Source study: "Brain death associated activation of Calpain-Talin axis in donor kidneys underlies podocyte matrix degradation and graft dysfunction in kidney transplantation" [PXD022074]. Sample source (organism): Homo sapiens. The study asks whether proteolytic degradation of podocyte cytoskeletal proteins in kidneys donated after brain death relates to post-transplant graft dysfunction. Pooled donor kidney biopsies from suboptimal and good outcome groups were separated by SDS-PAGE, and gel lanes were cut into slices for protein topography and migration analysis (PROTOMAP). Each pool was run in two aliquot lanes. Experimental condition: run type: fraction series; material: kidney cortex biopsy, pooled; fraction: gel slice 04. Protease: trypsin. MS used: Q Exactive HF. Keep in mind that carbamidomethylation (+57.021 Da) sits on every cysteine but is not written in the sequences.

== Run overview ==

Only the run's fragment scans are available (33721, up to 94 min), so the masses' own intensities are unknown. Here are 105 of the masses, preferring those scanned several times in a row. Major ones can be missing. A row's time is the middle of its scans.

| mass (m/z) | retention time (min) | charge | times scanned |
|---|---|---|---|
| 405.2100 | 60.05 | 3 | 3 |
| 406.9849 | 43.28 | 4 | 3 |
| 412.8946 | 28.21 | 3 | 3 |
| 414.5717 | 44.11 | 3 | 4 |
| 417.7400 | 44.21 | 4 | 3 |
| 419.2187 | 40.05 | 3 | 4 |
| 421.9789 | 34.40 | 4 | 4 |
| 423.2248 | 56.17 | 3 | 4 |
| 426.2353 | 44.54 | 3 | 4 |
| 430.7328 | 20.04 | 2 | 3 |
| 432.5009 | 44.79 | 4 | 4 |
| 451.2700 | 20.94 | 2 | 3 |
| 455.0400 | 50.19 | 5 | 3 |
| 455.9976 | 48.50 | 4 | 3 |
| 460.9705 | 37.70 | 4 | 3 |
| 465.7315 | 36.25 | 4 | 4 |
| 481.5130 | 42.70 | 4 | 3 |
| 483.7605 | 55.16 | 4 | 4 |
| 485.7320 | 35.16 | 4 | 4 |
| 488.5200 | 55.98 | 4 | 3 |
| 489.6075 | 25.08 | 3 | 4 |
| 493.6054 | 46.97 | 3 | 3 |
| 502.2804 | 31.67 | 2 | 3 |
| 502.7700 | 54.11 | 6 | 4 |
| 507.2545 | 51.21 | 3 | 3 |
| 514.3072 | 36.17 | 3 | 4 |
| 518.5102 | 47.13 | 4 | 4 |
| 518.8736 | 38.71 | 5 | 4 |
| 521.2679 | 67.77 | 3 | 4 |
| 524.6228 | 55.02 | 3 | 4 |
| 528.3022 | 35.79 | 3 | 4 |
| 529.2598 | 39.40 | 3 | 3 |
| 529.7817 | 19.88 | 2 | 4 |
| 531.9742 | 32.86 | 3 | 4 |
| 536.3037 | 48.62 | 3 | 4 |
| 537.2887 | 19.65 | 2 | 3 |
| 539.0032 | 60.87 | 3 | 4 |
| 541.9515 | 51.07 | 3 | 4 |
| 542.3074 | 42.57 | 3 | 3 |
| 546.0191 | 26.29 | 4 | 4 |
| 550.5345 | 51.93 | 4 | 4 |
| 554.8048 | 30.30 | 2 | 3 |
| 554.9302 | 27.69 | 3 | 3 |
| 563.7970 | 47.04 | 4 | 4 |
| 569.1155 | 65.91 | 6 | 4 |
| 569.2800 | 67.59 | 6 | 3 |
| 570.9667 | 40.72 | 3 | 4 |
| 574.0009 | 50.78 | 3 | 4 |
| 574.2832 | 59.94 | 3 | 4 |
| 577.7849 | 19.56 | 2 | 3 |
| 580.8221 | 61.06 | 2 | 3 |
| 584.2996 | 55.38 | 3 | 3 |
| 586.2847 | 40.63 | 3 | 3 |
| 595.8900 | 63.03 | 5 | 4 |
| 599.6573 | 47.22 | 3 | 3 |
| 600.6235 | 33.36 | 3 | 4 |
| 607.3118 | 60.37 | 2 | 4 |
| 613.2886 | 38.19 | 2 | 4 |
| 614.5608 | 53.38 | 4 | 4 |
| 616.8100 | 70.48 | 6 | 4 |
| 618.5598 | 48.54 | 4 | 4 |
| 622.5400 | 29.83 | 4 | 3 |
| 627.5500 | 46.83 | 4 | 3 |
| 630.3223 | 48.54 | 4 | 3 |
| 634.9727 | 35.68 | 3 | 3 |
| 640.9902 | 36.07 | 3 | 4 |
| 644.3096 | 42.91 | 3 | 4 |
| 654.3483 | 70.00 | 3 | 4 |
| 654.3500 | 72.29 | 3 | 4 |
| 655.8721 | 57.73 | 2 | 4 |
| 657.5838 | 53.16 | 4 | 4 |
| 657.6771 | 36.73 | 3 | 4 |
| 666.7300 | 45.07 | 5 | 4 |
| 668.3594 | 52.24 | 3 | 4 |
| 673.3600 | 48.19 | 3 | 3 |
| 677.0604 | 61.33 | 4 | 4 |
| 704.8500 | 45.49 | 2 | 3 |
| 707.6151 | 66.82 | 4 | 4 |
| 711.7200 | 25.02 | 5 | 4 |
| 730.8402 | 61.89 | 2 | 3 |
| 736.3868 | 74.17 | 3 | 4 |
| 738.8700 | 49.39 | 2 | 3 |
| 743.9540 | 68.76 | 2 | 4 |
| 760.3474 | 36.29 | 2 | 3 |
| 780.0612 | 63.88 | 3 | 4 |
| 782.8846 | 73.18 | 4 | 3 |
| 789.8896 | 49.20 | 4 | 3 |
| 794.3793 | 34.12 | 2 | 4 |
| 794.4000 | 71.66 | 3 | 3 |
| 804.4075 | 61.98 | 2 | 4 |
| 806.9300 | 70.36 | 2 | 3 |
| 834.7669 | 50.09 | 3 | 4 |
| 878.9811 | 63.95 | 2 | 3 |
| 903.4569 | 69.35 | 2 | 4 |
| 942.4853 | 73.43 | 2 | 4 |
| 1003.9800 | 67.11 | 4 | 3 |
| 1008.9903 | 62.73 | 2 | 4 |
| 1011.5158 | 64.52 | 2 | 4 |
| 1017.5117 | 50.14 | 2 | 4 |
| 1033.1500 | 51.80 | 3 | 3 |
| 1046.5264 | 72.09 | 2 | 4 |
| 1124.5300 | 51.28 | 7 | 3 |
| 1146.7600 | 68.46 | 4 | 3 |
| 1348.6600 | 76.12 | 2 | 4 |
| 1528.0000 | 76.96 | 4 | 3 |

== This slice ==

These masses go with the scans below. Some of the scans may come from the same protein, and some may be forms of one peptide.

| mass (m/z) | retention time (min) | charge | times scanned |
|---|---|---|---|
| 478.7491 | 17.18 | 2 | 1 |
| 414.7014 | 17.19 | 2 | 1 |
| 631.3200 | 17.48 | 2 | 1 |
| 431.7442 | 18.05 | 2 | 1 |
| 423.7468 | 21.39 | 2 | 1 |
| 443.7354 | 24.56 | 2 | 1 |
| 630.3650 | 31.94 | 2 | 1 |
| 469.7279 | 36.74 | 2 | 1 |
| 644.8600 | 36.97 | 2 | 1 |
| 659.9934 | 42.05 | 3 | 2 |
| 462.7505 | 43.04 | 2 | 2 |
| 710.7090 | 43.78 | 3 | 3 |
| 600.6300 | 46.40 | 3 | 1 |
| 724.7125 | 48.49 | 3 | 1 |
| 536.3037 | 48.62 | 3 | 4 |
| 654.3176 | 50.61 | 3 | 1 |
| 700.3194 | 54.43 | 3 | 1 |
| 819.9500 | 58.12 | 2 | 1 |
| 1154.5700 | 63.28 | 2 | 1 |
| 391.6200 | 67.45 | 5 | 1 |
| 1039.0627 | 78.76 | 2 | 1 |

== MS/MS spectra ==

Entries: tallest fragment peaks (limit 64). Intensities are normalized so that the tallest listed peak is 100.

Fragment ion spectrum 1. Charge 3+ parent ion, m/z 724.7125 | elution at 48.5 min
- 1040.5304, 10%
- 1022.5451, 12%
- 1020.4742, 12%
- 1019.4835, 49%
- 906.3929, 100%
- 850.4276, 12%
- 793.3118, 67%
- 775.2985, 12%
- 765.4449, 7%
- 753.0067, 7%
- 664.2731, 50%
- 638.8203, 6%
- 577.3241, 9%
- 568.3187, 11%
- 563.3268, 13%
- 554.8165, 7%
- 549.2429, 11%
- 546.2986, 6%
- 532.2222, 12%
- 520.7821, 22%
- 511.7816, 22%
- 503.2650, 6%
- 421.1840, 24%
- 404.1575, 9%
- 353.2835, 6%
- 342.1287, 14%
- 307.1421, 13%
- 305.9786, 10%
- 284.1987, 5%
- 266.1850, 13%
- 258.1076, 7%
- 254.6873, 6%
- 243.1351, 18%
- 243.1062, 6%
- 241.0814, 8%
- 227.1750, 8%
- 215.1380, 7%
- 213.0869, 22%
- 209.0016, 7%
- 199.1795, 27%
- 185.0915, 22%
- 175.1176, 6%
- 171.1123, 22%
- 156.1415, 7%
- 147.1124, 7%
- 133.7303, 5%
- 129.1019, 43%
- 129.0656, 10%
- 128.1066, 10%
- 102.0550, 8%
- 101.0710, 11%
What each peak is: y1 147.1124, y2 307.1421, y3 421.1840, y4 549.2429, y5 664.2731, y6 793.3118, y7 906.3929, y8 1019.4835, b2 284.1987, b8^2 520.7821, b9^2 577.3241, y1-H2O 129.1019, y3-NH3 404.1575, y4-NH3 532.2222, y6-H2O 775.2985, b2-H2O 266.1850, b6-H2O 765.4449, b8-H2O 1022.5451, b8-H2O^2 511.7816, b9-H2O^2 568.3187, a1 128.1066, internal II-CO 199.1795, internal LE-CO 215.1380, internal II 227.1750, internal QN 243.1062, internal LE 243.1351, internal EQ 258.1076, imm Q 101.0710, imm E 102.0550
What it could be:
1) [Acetyl]-LKKLEEEQIILEDQNCK (0.85)
2) something else (0.15)

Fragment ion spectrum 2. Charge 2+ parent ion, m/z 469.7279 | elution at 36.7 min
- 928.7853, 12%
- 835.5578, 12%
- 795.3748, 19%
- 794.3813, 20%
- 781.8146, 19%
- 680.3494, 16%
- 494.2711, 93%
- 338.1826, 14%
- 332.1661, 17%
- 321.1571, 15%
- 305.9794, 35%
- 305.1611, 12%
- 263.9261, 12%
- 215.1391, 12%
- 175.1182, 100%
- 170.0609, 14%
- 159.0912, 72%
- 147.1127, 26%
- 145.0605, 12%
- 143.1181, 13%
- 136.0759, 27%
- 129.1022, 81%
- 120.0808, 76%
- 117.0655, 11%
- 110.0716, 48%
What each peak is: y1 175.1182, y2 338.1826, y4 494.2711, y5 680.3494, b2 145.0605, y2-NH3 321.1571, y5-NH3^2 332.1661, a2 117.0655, imm Y 136.0759, imm W 159.0912
What it could be:
1) GSGGWGVYR (0.99)

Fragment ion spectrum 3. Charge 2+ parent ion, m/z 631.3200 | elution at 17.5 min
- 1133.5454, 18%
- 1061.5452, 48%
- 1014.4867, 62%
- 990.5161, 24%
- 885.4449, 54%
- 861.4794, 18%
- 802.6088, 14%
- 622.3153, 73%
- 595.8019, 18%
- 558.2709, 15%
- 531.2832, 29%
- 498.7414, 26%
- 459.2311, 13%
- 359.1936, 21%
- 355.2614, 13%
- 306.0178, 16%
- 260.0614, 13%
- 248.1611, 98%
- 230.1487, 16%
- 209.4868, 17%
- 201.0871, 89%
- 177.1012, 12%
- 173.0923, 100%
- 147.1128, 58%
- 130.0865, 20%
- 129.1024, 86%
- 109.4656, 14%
What each peak is: y1 147.1128, y2 248.1611, y7 861.4794, y8 990.5161, y9^2 531.2832, y10^2 595.8019, b2 201.0871, b8 885.4449, b9 1014.4867, b10^2 558.2709, y1-H2O 129.1024, y1-NH3 130.0865, y2-H2O 230.1487, y3-H2O 359.1936, b9-H2O^2 498.7414, a2 173.0923, precursor-H2O^2 622.3153
What it could be:
1) AEAEAREKETK (0.90)

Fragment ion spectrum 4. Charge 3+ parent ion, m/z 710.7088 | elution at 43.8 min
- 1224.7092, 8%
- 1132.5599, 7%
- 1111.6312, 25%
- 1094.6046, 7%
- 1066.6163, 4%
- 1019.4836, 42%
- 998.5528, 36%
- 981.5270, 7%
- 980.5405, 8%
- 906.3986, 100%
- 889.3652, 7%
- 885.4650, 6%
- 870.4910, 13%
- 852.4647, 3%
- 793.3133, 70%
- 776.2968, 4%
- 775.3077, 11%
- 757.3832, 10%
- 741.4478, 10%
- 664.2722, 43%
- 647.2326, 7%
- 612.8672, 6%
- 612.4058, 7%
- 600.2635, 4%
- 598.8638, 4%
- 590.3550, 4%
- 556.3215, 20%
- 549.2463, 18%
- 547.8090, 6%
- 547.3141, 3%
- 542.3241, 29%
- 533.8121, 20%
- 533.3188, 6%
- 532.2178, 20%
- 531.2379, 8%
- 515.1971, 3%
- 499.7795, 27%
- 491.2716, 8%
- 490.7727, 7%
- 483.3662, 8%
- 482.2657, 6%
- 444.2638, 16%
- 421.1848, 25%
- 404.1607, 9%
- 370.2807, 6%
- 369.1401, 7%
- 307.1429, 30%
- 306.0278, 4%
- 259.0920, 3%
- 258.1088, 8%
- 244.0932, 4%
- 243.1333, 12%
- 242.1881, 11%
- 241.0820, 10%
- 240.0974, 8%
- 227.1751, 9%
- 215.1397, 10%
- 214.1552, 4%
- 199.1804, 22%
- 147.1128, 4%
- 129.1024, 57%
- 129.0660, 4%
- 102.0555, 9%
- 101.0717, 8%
Relative to scan 1, this peptide measures about 42.01 Da lighter. The peaks in common include scan 1's y1, y2, y3, y4, y5, y6, y7 and y8. Shifted by that mass, divided by the ion's charge: that scan's b2 to 242.1881, b8^2 to 499.7795, b9^2 to 556.3215.
What each peak is: y1 147.1128, y2 307.1429, y3 421.1848, y4 549.2463, y5 664.2722, y6 793.3133, y7 906.3986, y8 1019.4836, y9 1132.5599, b2 242.1881, b3 370.2807, b4 483.3662, b5 612.4058, b6 741.4478, b7 870.4910, b8 998.5528, b8^2 499.7795, b9 1111.6312, b9^2 556.3215, b10 1224.7092, b10^2 612.8672, y1-H2O 129.1024, y3-NH3 404.1607, y4-H2O 531.2379, y4-NH3 532.2178, y6-H2O 775.3077, y6-NH3 776.2968, y7-NH3 889.3652, b8-H2O 980.5405, b8-NH3 981.5270, b8-H2O^2 490.7727, b8-NH3^2 491.2716, b9-NH3 1094.6046, b9-H2O^2 547.3141, b9-NH3^2 547.8090, internal II-CO 199.1804, internal LE-CO 215.1397, internal II 227.1751, internal EQ-H2O 240.0974, internal EE-H2O 241.0820, internal LE 243.1333, internal DQ 244.0932, internal EQ 258.1088, internal EE 259.0920, imm Q 101.0717, imm E 102.0555
What it could be:
1) LKKLEEEQIILEDQNCK (0.99)

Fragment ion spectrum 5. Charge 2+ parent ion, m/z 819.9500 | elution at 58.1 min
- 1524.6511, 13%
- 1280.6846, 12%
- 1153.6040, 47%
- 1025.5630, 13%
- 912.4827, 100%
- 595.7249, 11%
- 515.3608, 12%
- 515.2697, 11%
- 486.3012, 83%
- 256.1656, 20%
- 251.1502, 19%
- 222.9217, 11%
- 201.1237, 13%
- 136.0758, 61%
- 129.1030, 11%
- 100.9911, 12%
What each peak is: y4 486.3012, y8 912.4827, y9 1025.5630, b3 256.1656, b12 1153.6040
What it could be:
1) VVGMVGALPVDDPTLR (0.90)

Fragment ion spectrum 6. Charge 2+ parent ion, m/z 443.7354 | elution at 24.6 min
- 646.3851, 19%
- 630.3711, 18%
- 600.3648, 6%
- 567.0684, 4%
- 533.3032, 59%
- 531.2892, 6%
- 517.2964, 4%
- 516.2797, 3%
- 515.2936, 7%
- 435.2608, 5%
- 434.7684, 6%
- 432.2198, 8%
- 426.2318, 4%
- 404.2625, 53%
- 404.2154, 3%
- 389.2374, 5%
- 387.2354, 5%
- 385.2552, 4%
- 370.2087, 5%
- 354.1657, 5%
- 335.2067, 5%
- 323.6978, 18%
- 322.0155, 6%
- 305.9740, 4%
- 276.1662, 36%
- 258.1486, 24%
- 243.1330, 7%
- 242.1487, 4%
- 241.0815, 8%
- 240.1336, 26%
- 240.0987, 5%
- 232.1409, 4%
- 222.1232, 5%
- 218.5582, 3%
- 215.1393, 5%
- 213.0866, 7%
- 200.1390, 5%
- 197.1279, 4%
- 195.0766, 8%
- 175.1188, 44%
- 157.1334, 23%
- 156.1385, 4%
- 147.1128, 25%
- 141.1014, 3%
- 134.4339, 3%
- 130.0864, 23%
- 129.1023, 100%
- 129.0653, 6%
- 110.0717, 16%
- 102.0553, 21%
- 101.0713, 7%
What each peak is: y1 175.1188, y2 276.1662, y3 404.2625, y4 533.3032, y5 646.3851, y5^2 323.6978, b2 241.0815, b3 354.1657, y3-NH3 387.2354, y4-H2O 515.2936, y4-NH3 516.2797, y4-H2O^2 258.1486, a2 213.0866, internal EL-CO 215.1393, internal EL 243.1330, imm Q 101.0713, imm E 102.0553
What it could be:
1) [Gln->pyro-Glu]-QELEKTR (0.99)

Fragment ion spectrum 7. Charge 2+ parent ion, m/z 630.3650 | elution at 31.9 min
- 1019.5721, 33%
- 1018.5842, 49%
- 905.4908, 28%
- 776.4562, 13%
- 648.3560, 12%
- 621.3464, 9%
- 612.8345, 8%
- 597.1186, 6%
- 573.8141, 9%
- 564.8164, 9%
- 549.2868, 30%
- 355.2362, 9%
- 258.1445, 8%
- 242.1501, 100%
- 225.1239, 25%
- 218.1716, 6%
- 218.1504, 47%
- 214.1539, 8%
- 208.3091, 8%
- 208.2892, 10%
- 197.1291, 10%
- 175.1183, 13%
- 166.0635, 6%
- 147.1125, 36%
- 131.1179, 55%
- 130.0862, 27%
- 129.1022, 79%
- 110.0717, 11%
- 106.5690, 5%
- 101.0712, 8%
What each peak is: y1 147.1125, y2 218.1504, y5 549.2868, y6 648.3560, y7 776.4562, y8 905.4908, y9 1018.5842, y10^2 573.8141, b2 242.1501, b3 355.2362, y1-H2O 129.1022, y1-NH3 130.0862, y10-H2O^2 564.8164, b2-NH3 225.1239, a2 214.1539, internal EK 258.1445, imm Q 101.0712
What it could be:
1) LQLEKVTTEAK (0.99)

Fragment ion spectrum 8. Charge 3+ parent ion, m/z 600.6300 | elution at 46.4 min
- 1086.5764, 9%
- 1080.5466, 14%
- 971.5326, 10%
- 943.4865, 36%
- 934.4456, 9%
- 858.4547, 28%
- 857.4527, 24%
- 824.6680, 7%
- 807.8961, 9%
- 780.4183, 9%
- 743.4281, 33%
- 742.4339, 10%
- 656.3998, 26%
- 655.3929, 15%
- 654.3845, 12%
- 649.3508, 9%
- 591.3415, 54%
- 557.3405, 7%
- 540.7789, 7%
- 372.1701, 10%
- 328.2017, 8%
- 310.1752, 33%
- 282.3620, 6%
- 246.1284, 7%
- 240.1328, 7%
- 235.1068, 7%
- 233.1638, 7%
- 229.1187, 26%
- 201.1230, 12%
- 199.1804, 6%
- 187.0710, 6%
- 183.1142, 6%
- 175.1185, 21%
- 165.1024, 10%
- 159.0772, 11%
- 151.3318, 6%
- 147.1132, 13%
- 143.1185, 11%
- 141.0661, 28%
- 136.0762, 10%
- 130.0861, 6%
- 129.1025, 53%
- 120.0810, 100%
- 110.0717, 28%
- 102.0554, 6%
What each peak is: y1 147.1132, y2 310.1752, y7 780.4183, y8 943.4865, y9 1080.5466, y9^2 540.7789, b2 187.0710, y1-H2O 129.1025, y1-NH3 130.0861, a2 159.0772, imm H 110.0717, imm F 120.0810, imm Y 136.0762
What it could be:
1) ADFCIIHYAGKVDYK (0.90)

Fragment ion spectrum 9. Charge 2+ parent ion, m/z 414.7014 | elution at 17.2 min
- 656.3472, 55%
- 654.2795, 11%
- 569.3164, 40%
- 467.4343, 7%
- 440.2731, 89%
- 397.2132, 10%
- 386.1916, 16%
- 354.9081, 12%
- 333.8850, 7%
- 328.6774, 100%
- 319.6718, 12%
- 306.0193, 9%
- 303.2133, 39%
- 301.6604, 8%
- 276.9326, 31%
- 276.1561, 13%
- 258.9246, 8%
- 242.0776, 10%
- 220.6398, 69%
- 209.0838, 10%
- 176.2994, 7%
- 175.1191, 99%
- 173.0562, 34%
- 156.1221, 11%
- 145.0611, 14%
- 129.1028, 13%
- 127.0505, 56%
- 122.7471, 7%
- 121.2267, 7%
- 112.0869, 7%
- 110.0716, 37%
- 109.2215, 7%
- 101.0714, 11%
What each peak is: y1 175.1191, y2 303.2133, y3 440.2731, y4 569.3164, y5 656.3472, y5^2 328.6774, y6^2 386.1916, b2 173.0562, b6 654.2795, y4-H2O^2 276.1561, y5-H2O^2 319.6718, b3-H2O 242.0776, a2 145.0611, imm H 110.0716, imm R-NH3 112.0869
What it could be:
1) GDSEHKR (0.99)

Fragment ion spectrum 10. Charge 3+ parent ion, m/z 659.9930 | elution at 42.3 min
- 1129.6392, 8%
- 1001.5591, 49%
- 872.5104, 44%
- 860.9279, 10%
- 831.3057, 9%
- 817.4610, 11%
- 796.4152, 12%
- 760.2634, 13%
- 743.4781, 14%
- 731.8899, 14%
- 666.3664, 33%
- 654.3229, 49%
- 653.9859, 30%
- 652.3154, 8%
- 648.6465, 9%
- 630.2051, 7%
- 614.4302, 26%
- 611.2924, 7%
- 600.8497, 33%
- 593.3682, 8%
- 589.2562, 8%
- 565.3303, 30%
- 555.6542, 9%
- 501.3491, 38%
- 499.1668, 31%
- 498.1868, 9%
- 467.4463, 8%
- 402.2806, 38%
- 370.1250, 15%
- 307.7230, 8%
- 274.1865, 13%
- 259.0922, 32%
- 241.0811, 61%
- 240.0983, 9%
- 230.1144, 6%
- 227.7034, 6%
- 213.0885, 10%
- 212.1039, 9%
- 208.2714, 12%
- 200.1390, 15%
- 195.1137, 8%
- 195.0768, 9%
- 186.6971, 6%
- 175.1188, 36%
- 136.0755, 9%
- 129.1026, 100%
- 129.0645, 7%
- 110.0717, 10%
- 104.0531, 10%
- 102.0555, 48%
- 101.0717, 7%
What each peak is: y1 175.1188, y2 274.1865, y3 402.2806, y4 501.3491, y5 614.4302, y5^2 307.7230, y6 743.4781, y7 872.5104, y8 1001.5591, y9 1129.6392, y9^2 565.3303, y10^2 600.8497, y11^2 666.3664, y12^2 731.8899, y13^2 796.4152, y14^2 860.9279, b2-H2O 240.0983, b2-NH3 241.0811, b3-NH3 370.1250, b4-H2O 498.1868, b4-NH3 499.1668, b5-NH3 630.2051, b6-H2O 760.2634, b7-H2O 831.3057, a1 101.0717, a2 230.1144, precursor-H2O^3 653.9859, precursor-NH3^3 654.3229, internal AK 200.1390, internal EE 259.0922, imm E 102.0555, imm M 104.0531
What it could be:
1) QEEEMMAKEEELVKVR (0.99)

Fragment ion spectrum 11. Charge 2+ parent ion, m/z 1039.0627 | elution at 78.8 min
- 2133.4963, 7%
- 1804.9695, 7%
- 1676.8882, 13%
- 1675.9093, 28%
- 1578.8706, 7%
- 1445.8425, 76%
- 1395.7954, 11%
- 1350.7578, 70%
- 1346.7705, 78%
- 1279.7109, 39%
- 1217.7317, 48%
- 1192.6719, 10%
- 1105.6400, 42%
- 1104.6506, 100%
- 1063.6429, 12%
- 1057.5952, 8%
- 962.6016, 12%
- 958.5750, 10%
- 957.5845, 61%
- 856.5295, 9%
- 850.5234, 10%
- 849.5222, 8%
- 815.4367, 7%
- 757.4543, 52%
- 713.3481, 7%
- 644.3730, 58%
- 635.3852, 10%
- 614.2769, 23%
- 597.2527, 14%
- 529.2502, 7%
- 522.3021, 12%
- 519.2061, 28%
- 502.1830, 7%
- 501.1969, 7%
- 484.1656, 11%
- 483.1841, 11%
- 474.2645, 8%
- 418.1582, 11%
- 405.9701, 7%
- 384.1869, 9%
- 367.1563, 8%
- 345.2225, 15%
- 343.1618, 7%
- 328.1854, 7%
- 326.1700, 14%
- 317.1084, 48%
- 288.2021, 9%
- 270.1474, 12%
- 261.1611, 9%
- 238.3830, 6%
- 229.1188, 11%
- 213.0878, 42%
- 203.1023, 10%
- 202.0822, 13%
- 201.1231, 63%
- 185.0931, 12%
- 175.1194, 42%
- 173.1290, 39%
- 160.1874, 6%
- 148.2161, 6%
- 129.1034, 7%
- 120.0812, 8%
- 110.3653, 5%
What each peak is: y1 175.1194, y2 288.2021, y4 522.3021, y5 635.3852, y7 849.5222, y8 962.6016, y9 1063.6429, y11 1279.7109, y12 1350.7578, y14 1578.8706, y15 1675.9093, b2 201.1231, b6 614.2769, y13-H2O 1445.8425, b3-H2O 270.1474, b4-H2O 384.1869, b6-NH3 597.2527, a2 173.1290, internal PDI 326.1700, imm F 120.0812
What it could be:
1) SLSNPDIASETLTLLSFLR (0.99)
Probable second peptide in the scan: TTSNDIVEIFTVLGIEAVR (2+, m/z 1039.06): b2 203.1023, y3 345.2225, y4 474.2645, b5 519.2061, y6 644.3730, y7 757.4543, y12 1346.7705

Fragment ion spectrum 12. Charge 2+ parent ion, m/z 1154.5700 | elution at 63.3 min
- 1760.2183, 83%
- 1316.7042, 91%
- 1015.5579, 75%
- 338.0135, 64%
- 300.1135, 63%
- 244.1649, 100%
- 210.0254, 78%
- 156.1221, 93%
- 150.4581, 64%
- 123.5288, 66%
What each peak is: y2 244.1649, y13 1316.7042
What it could be:
1) AATSEEPTGFSVDSNLLGSLSPK as its M+1 isotope (0.60)
2) something else (0.40)

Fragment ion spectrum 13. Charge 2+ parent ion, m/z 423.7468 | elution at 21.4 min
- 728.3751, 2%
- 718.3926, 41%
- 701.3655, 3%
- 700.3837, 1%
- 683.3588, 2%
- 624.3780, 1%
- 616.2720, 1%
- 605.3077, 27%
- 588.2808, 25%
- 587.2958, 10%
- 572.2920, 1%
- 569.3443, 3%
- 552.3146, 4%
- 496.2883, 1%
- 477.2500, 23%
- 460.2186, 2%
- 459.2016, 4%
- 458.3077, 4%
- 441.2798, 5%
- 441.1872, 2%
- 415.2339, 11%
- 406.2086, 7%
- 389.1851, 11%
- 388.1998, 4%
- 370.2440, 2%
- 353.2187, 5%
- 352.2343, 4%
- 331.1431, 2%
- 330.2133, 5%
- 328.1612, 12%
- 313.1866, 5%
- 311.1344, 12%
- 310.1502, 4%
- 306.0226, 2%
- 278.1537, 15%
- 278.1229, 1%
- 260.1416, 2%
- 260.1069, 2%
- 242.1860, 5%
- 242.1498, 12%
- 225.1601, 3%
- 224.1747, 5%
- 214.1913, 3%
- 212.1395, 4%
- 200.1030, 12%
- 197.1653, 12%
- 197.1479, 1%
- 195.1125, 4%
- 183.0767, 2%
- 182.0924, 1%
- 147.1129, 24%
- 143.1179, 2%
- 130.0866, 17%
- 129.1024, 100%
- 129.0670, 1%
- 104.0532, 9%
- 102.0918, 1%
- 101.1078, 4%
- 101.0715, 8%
What each peak is: y1 147.1129, y2 278.1537, y3 406.2086, y4 477.2500, y5 605.3077, y6 718.3926, b2 242.1860, b3 370.2440, b4 441.2798, b5 569.3443, b6 700.3837, y1-H2O 129.1024, y1-NH3 130.0866, y2-H2O 260.1416, y3-H2O 388.1998, y3-NH3 389.1851, y4-NH3 460.2186, y5-NH3 588.2808, y6-NH3 701.3655, b2-H2O 224.1747, b2-NH3 225.1601, b3-H2O 352.2343, b3-NH3 353.2187, b4-H2O^2 212.1395, b5-NH3 552.3146, b6-NH3 683.3588, a1 101.1078, a2 214.1913, precursor-NH3^2 415.2339, internal QA 200.1030, internal LQ 242.1498, internal QM 260.1069, internal LQA 313.1866, internal QAQ 328.1612, internal AQM 331.1431, internal QAQM 459.2016, imm Q 101.0715, imm M 104.0532
What it could be:
1) KLQAQMK (0.99)

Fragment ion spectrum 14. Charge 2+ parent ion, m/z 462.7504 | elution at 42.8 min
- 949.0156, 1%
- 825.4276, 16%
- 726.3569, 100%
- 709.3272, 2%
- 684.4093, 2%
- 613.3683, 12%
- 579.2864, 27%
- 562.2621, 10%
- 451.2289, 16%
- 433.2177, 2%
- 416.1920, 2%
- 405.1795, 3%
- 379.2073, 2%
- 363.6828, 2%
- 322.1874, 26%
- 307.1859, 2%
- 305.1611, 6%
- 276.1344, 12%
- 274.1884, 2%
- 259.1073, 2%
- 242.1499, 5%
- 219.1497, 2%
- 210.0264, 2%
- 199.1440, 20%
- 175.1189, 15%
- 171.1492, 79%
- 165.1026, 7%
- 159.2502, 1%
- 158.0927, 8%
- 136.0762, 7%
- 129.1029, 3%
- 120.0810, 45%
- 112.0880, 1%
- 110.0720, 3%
What each peak is: y1 175.1189, y2 322.1874, y3 451.2289, y4 579.2864, y5 726.3569, y5^2 363.6828, y6 825.4276, b2 199.1440, y1-NH3 158.0927, y2-NH3 305.1611, y3-H2O 433.2177, y4-NH3 562.2621, y5-NH3 709.3272, a2 171.1492, internal FQ 276.1344, internal FQE 405.1795, imm R-NH3 112.0880, imm F 120.0810
What it could be:
1) VVFQEFR (0.99)

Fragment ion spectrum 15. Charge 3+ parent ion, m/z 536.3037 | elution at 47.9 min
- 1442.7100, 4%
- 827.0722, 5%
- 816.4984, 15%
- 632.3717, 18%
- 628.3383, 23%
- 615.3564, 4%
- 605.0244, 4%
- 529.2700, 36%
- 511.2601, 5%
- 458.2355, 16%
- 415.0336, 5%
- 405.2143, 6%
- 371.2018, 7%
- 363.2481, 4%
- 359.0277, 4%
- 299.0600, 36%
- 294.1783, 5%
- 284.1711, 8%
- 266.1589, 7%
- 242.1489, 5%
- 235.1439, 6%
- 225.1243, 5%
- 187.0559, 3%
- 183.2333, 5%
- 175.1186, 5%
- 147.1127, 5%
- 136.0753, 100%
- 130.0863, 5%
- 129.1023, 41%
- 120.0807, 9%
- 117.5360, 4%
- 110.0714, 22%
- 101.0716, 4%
What each peak is: y1 147.1127, y2 284.1711, y3 371.2018, y4 458.2355, y5 529.2700, y6 628.3383, b5 632.3717, b7 816.4984, y1-H2O 129.1023, y1-NH3 130.0863, y2-H2O 266.1589, y5-H2O 511.2601, b5-NH3 615.3564, internal IQ 242.1489, internal IQY 405.2143, imm Q 101.0716, imm H 110.0714, imm Y 136.0753
What it could be:
1) KVIQYLAYVASSHK (0.99)

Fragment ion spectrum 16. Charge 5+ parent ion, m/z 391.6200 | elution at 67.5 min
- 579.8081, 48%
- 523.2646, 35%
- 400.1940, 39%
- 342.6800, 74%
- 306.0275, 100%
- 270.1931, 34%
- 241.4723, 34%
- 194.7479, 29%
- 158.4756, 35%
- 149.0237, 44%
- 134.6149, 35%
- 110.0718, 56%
What each peak is: y5^2 342.6800, y6^2 400.1940, y8^2 523.2646, y9^2 579.8081, b2 270.1931, imm H 110.0718
What it could be:
1) RLQLFHLFVDSEHRR as its M+1 isotope (0.90)

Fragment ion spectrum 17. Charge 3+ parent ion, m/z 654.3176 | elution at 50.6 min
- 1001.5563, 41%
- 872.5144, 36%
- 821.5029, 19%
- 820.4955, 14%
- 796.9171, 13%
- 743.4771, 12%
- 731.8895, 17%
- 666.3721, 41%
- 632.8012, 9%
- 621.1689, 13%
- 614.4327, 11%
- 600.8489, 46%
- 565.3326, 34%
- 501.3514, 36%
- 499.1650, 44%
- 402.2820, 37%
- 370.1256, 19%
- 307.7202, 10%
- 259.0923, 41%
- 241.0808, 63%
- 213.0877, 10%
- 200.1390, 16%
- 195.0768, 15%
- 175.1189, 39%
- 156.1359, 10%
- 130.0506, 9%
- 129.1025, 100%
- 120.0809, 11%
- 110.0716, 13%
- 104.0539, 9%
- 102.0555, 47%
Against scan 10, this peptide measures about 17.03 Da lighter. Shared peaks include scan 10's y5^2, y6, y7, y8, y9^2, y10^2, y11^2 and y12^2.
What each peak is: y1 175.1189, y3 402.2820, y4 501.3514, y5 614.4327, y5^2 307.7202, y6 743.4771, y7 872.5144, y8 1001.5563, y9^2 565.3326, y10^2 600.8489, y11^2 666.3721, y12^2 731.8895, b2 241.0808, b3 370.1256, b4 499.1650, a2 213.0877, internal AK 200.1390, internal EE 259.0923, imm E 102.0555, imm M 104.0539
What it could be:
1) [Gln->pyro-Glu]-QEEEMMAKEEELVKVR (0.99)

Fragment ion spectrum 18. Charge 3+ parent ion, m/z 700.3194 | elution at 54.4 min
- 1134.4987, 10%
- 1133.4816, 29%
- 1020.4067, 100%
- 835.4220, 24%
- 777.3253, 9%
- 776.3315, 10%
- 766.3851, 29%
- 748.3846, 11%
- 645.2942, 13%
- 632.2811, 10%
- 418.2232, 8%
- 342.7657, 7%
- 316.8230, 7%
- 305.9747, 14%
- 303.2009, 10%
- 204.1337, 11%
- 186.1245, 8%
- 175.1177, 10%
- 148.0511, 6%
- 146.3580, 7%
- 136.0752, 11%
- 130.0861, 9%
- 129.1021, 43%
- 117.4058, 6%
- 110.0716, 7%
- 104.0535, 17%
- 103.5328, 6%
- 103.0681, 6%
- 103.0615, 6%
What each peak is: y2 204.1337, y3 303.2009, y4 418.2232, y7 748.3846, y8 835.4220, b5 645.2942, b6 776.3315, b8 1020.4067, b9 1133.4816, y1-H2O 129.1021, y1-NH3 130.0861, y2-H2O 186.1245, imm M 104.0535
What it could be:
1) [Gln->pyro-Glu]-QFRTEMEDLMSSKDDVGK (0.99)

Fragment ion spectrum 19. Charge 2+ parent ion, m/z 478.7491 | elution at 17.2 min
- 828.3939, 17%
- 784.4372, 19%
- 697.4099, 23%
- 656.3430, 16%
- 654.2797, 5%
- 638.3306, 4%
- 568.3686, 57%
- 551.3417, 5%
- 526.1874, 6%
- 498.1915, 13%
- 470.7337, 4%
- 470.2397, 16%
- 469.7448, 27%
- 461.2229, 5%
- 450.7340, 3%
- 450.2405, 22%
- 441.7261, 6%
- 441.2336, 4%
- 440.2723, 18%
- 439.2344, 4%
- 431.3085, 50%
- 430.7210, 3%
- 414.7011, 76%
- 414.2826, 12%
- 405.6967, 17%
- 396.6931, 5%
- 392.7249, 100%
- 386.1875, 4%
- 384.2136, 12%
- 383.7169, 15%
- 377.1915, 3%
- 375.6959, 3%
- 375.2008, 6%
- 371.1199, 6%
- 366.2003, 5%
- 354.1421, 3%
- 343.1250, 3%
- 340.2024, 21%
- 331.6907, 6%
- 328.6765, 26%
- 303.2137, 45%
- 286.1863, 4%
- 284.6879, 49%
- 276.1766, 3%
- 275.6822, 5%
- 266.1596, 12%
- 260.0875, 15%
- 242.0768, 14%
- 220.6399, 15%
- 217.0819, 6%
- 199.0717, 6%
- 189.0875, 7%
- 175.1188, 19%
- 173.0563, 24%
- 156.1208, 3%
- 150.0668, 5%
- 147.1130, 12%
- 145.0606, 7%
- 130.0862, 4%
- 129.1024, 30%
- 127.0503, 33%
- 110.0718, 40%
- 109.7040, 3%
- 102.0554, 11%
Against scan 9, the neutral mass is about 128.10 Da heavier. The peaks in common include that scan's b2 and b6. Shifted by that mass: scan 9's y1 to 303.2137 (y2 here), y2 to 431.3085 (y3 here), y3 to 568.3686 (y4 here), y4 to 697.4099 (y5 here), y5 to 784.4372 (y6 here).
What each peak is: y1 147.1130, y2 303.2137, y3 431.3085, y4 568.3686, y4^2 284.6879, y5 697.4099, y6 784.4372, y6^2 392.7249, y7^2 450.2405, b2 173.0563, b3 260.0875, b5 526.1874, b6 654.2797, b7^2 405.6967, y1-H2O 129.1024, y1-NH3 130.0862, y2-NH3 286.1863, y3-NH3 414.2826, y4-NH3 551.3417, y4-NH3^2 276.1766, y5-H2O^2 340.2024, y6-H2O^2 383.7169, y6-NH3^2 384.2136, y7-H2O^2 441.2336, y7-NH3^2 441.7261, b3-H2O 242.0768, b4-H2O 371.1199, b7-H2O^2 396.6931, a2 145.0606, a5 498.1915, precursor-H2O^2 469.7448, precursor-NH3^2 470.2397, internal SE-CO 189.0875, internal SE-H2O 199.0717, internal SE 217.0819, internal HK 266.1596, internal SEH 354.1421, imm E 102.0554, imm H 110.0718
What it could be:
1) GDSEHKRK (0.99)

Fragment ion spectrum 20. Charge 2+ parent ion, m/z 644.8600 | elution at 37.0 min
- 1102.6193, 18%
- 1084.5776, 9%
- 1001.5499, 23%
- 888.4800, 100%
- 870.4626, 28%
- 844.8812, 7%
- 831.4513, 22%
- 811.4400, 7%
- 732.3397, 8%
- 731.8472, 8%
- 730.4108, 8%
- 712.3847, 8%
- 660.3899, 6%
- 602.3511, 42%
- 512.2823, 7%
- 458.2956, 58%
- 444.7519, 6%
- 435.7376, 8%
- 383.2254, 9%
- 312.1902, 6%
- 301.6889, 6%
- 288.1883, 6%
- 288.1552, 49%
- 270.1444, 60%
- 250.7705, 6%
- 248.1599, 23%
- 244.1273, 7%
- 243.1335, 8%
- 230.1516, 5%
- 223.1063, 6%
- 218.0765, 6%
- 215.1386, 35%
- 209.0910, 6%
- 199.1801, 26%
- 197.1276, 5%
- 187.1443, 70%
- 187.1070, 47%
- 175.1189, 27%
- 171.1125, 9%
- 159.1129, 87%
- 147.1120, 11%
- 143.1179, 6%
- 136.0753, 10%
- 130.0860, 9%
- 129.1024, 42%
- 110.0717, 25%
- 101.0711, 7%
What each peak is: y1 147.1120, y2 248.1599, y4 458.2956, y6 602.3511, y7 730.4108, y8 831.4513, y9 888.4800, y10 1001.5499, y11 1102.6193, b2 187.1070, b3 288.1552, y1-H2O 129.1024, y1-NH3 130.0860, y2-H2O 230.1516, y7-H2O 712.3847, y9-H2O 870.4626, y9-H2O^2 435.7376, b3-H2O 270.1444, b4-H2O 383.2254, a2 159.1129, internal LG-CO 143.1179, internal LG 171.1125, internal TL-CO 187.1443, internal TL-H2O 197.1276, internal TL 215.1386, internal PIT 312.1902, imm Q 101.0711
What it could be:
1) SVTLGTQGSPITK (0.99)

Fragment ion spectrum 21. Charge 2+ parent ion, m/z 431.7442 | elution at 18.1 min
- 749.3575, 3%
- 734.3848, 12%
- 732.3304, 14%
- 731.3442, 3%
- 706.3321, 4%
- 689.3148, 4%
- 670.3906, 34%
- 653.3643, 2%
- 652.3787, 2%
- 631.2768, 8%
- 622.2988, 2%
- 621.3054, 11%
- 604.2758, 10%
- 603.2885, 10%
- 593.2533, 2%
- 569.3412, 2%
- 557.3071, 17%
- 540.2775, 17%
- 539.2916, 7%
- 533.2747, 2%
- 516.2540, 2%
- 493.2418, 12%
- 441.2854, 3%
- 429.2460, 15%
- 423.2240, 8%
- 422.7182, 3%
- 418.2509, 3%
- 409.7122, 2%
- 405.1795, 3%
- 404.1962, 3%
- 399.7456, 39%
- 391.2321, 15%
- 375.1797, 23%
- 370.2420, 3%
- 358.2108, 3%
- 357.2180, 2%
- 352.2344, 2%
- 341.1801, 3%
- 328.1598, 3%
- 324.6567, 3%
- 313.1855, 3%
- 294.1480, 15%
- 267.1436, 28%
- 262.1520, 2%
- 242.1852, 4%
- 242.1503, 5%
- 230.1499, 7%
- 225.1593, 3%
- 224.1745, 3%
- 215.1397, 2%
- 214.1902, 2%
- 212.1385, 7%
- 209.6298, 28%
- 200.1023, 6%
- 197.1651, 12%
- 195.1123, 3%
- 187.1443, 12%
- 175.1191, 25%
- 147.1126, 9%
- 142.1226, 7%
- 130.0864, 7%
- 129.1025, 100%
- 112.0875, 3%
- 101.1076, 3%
Against scan 13, the neutral mass is about 15.99 Da heavier. The peaks in common include that scan's b2, b3, b4, b5 and y1. Moved by the same mass: scan 13's y2 to 294.1480, y4 to 493.2418, y5 to 621.3054, y6 to 734.3848.
What each peak is: y1 147.1126, y2 294.1480, y4 493.2418, y5 621.3054, y6 734.3848, b2 242.1852, b3 370.2420, b4 441.2854, b5 569.3412, y1-H2O 129.1025, y1-NH3 130.0864, y2-CH4SO 230.1499, y3-CH4SO 358.2108, y3-H2O 404.1962, y3-NH3 405.1795, y4-CH4SO 429.2460, y5-CH4SO 557.3071, y5-NH3 604.2758, y6-CH4SO 670.3906, b2-H2O 224.1745, b2-NH3 225.1593, b3-H2O 352.2344, b4-H2O^2 212.1385, b6-CH4SO 652.3787, a1 101.1076, a2 214.1902, precursor-CH4SO^2 399.7456, precursor-NH3^2 423.2240
What it could be:
1) KLQAQM[Oxidation]K (0.99)

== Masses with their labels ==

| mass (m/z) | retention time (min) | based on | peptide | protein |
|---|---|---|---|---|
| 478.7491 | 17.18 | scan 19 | GDSEHKRK | MYH9 |
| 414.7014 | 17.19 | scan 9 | GDSEHKR | MYH9 |
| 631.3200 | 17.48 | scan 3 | AEAEAREKETK | MYH9 (or a close relative) |
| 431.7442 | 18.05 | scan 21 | KLQAQM[Oxidation]K | MYH9 (or a close relative) |
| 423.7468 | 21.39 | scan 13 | KLQAQMK | MYH9 (or a close relative) |
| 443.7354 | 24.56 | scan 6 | [Gln->pyro-Glu]-QELEKTR | MYH9 (or a close relative) |
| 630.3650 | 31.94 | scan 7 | LQLEKVTTEAK | MYH9 (or a close relative) |
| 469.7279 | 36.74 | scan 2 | GSGGWGVYR | ARHGEF17 |
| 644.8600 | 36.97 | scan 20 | SVTLGTQGSPITK | ARHGEF17 |
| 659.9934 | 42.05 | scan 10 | QEEEMMAKEEELVKVR | MYH9 |
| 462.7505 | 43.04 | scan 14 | VVFQEFR | MYH9 |
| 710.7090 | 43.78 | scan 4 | LKKLEEEQIILEDQNCK | MYH9 |
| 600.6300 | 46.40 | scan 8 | ADFCIIHYAGKVDYK | MYH9 (or a close relative) |
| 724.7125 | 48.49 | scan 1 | [Acetyl]-LKKLEEEQIILEDQNCK | MYH9 |
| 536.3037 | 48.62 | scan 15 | KVIQYLAYVASSHK | MYH9 |
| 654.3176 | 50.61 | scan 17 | [Gln->pyro-Glu]-QEEEMMAKEEELVKVR | MYH9 |
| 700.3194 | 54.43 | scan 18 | [Gln->pyro-Glu]-QFRTEMEDLMSSKDDVGK | MYH9 |
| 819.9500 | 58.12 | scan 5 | VVGMVGALPVDDPTLR | NAT8 |
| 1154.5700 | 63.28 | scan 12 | AATSEEPTGFSVDSNLLGSLSPK as its M+1 isotope (uncertain) | ARHGEF17, if the peptide is right |
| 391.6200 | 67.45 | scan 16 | RLQLFHLFVDSEHRR as its M+1 isotope | NAT8 |
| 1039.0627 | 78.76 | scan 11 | SLSNPDIASETLTLLSFLR | ARHGEF17 |

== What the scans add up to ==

- Scans 1, 3, 4, 6, 7, 8, 9, 10, 13, 14, 15, 17, 18, 19 and 21: 12 peptides of Myosin-9 (MYH9, P35579). These scans cover residues 186-199, 566-580, 712-718, 843-858, 962-989, 1044-1050, 1241-1248, 1467-1477, 1501-1518 and 1642-1648 of its 1960 residues. 5 of the peptides could also come from a close relative.
- Scans 2, 11 and 20: 3 peptides of Rho guanine nucleotide exchange factor 17 (ARHGEF17, Q96PE2). These scans cover residues 409-417, 461-479 and 1811-1823 of its 2063 residues. Scan 12 may belong here too.
- Scans 5 and 16: 2 peptides of N-acetyltransferase 8 (NAT8, Q9UHE5). These scans cover residues 118-133 and 136-150 of its 227 residues.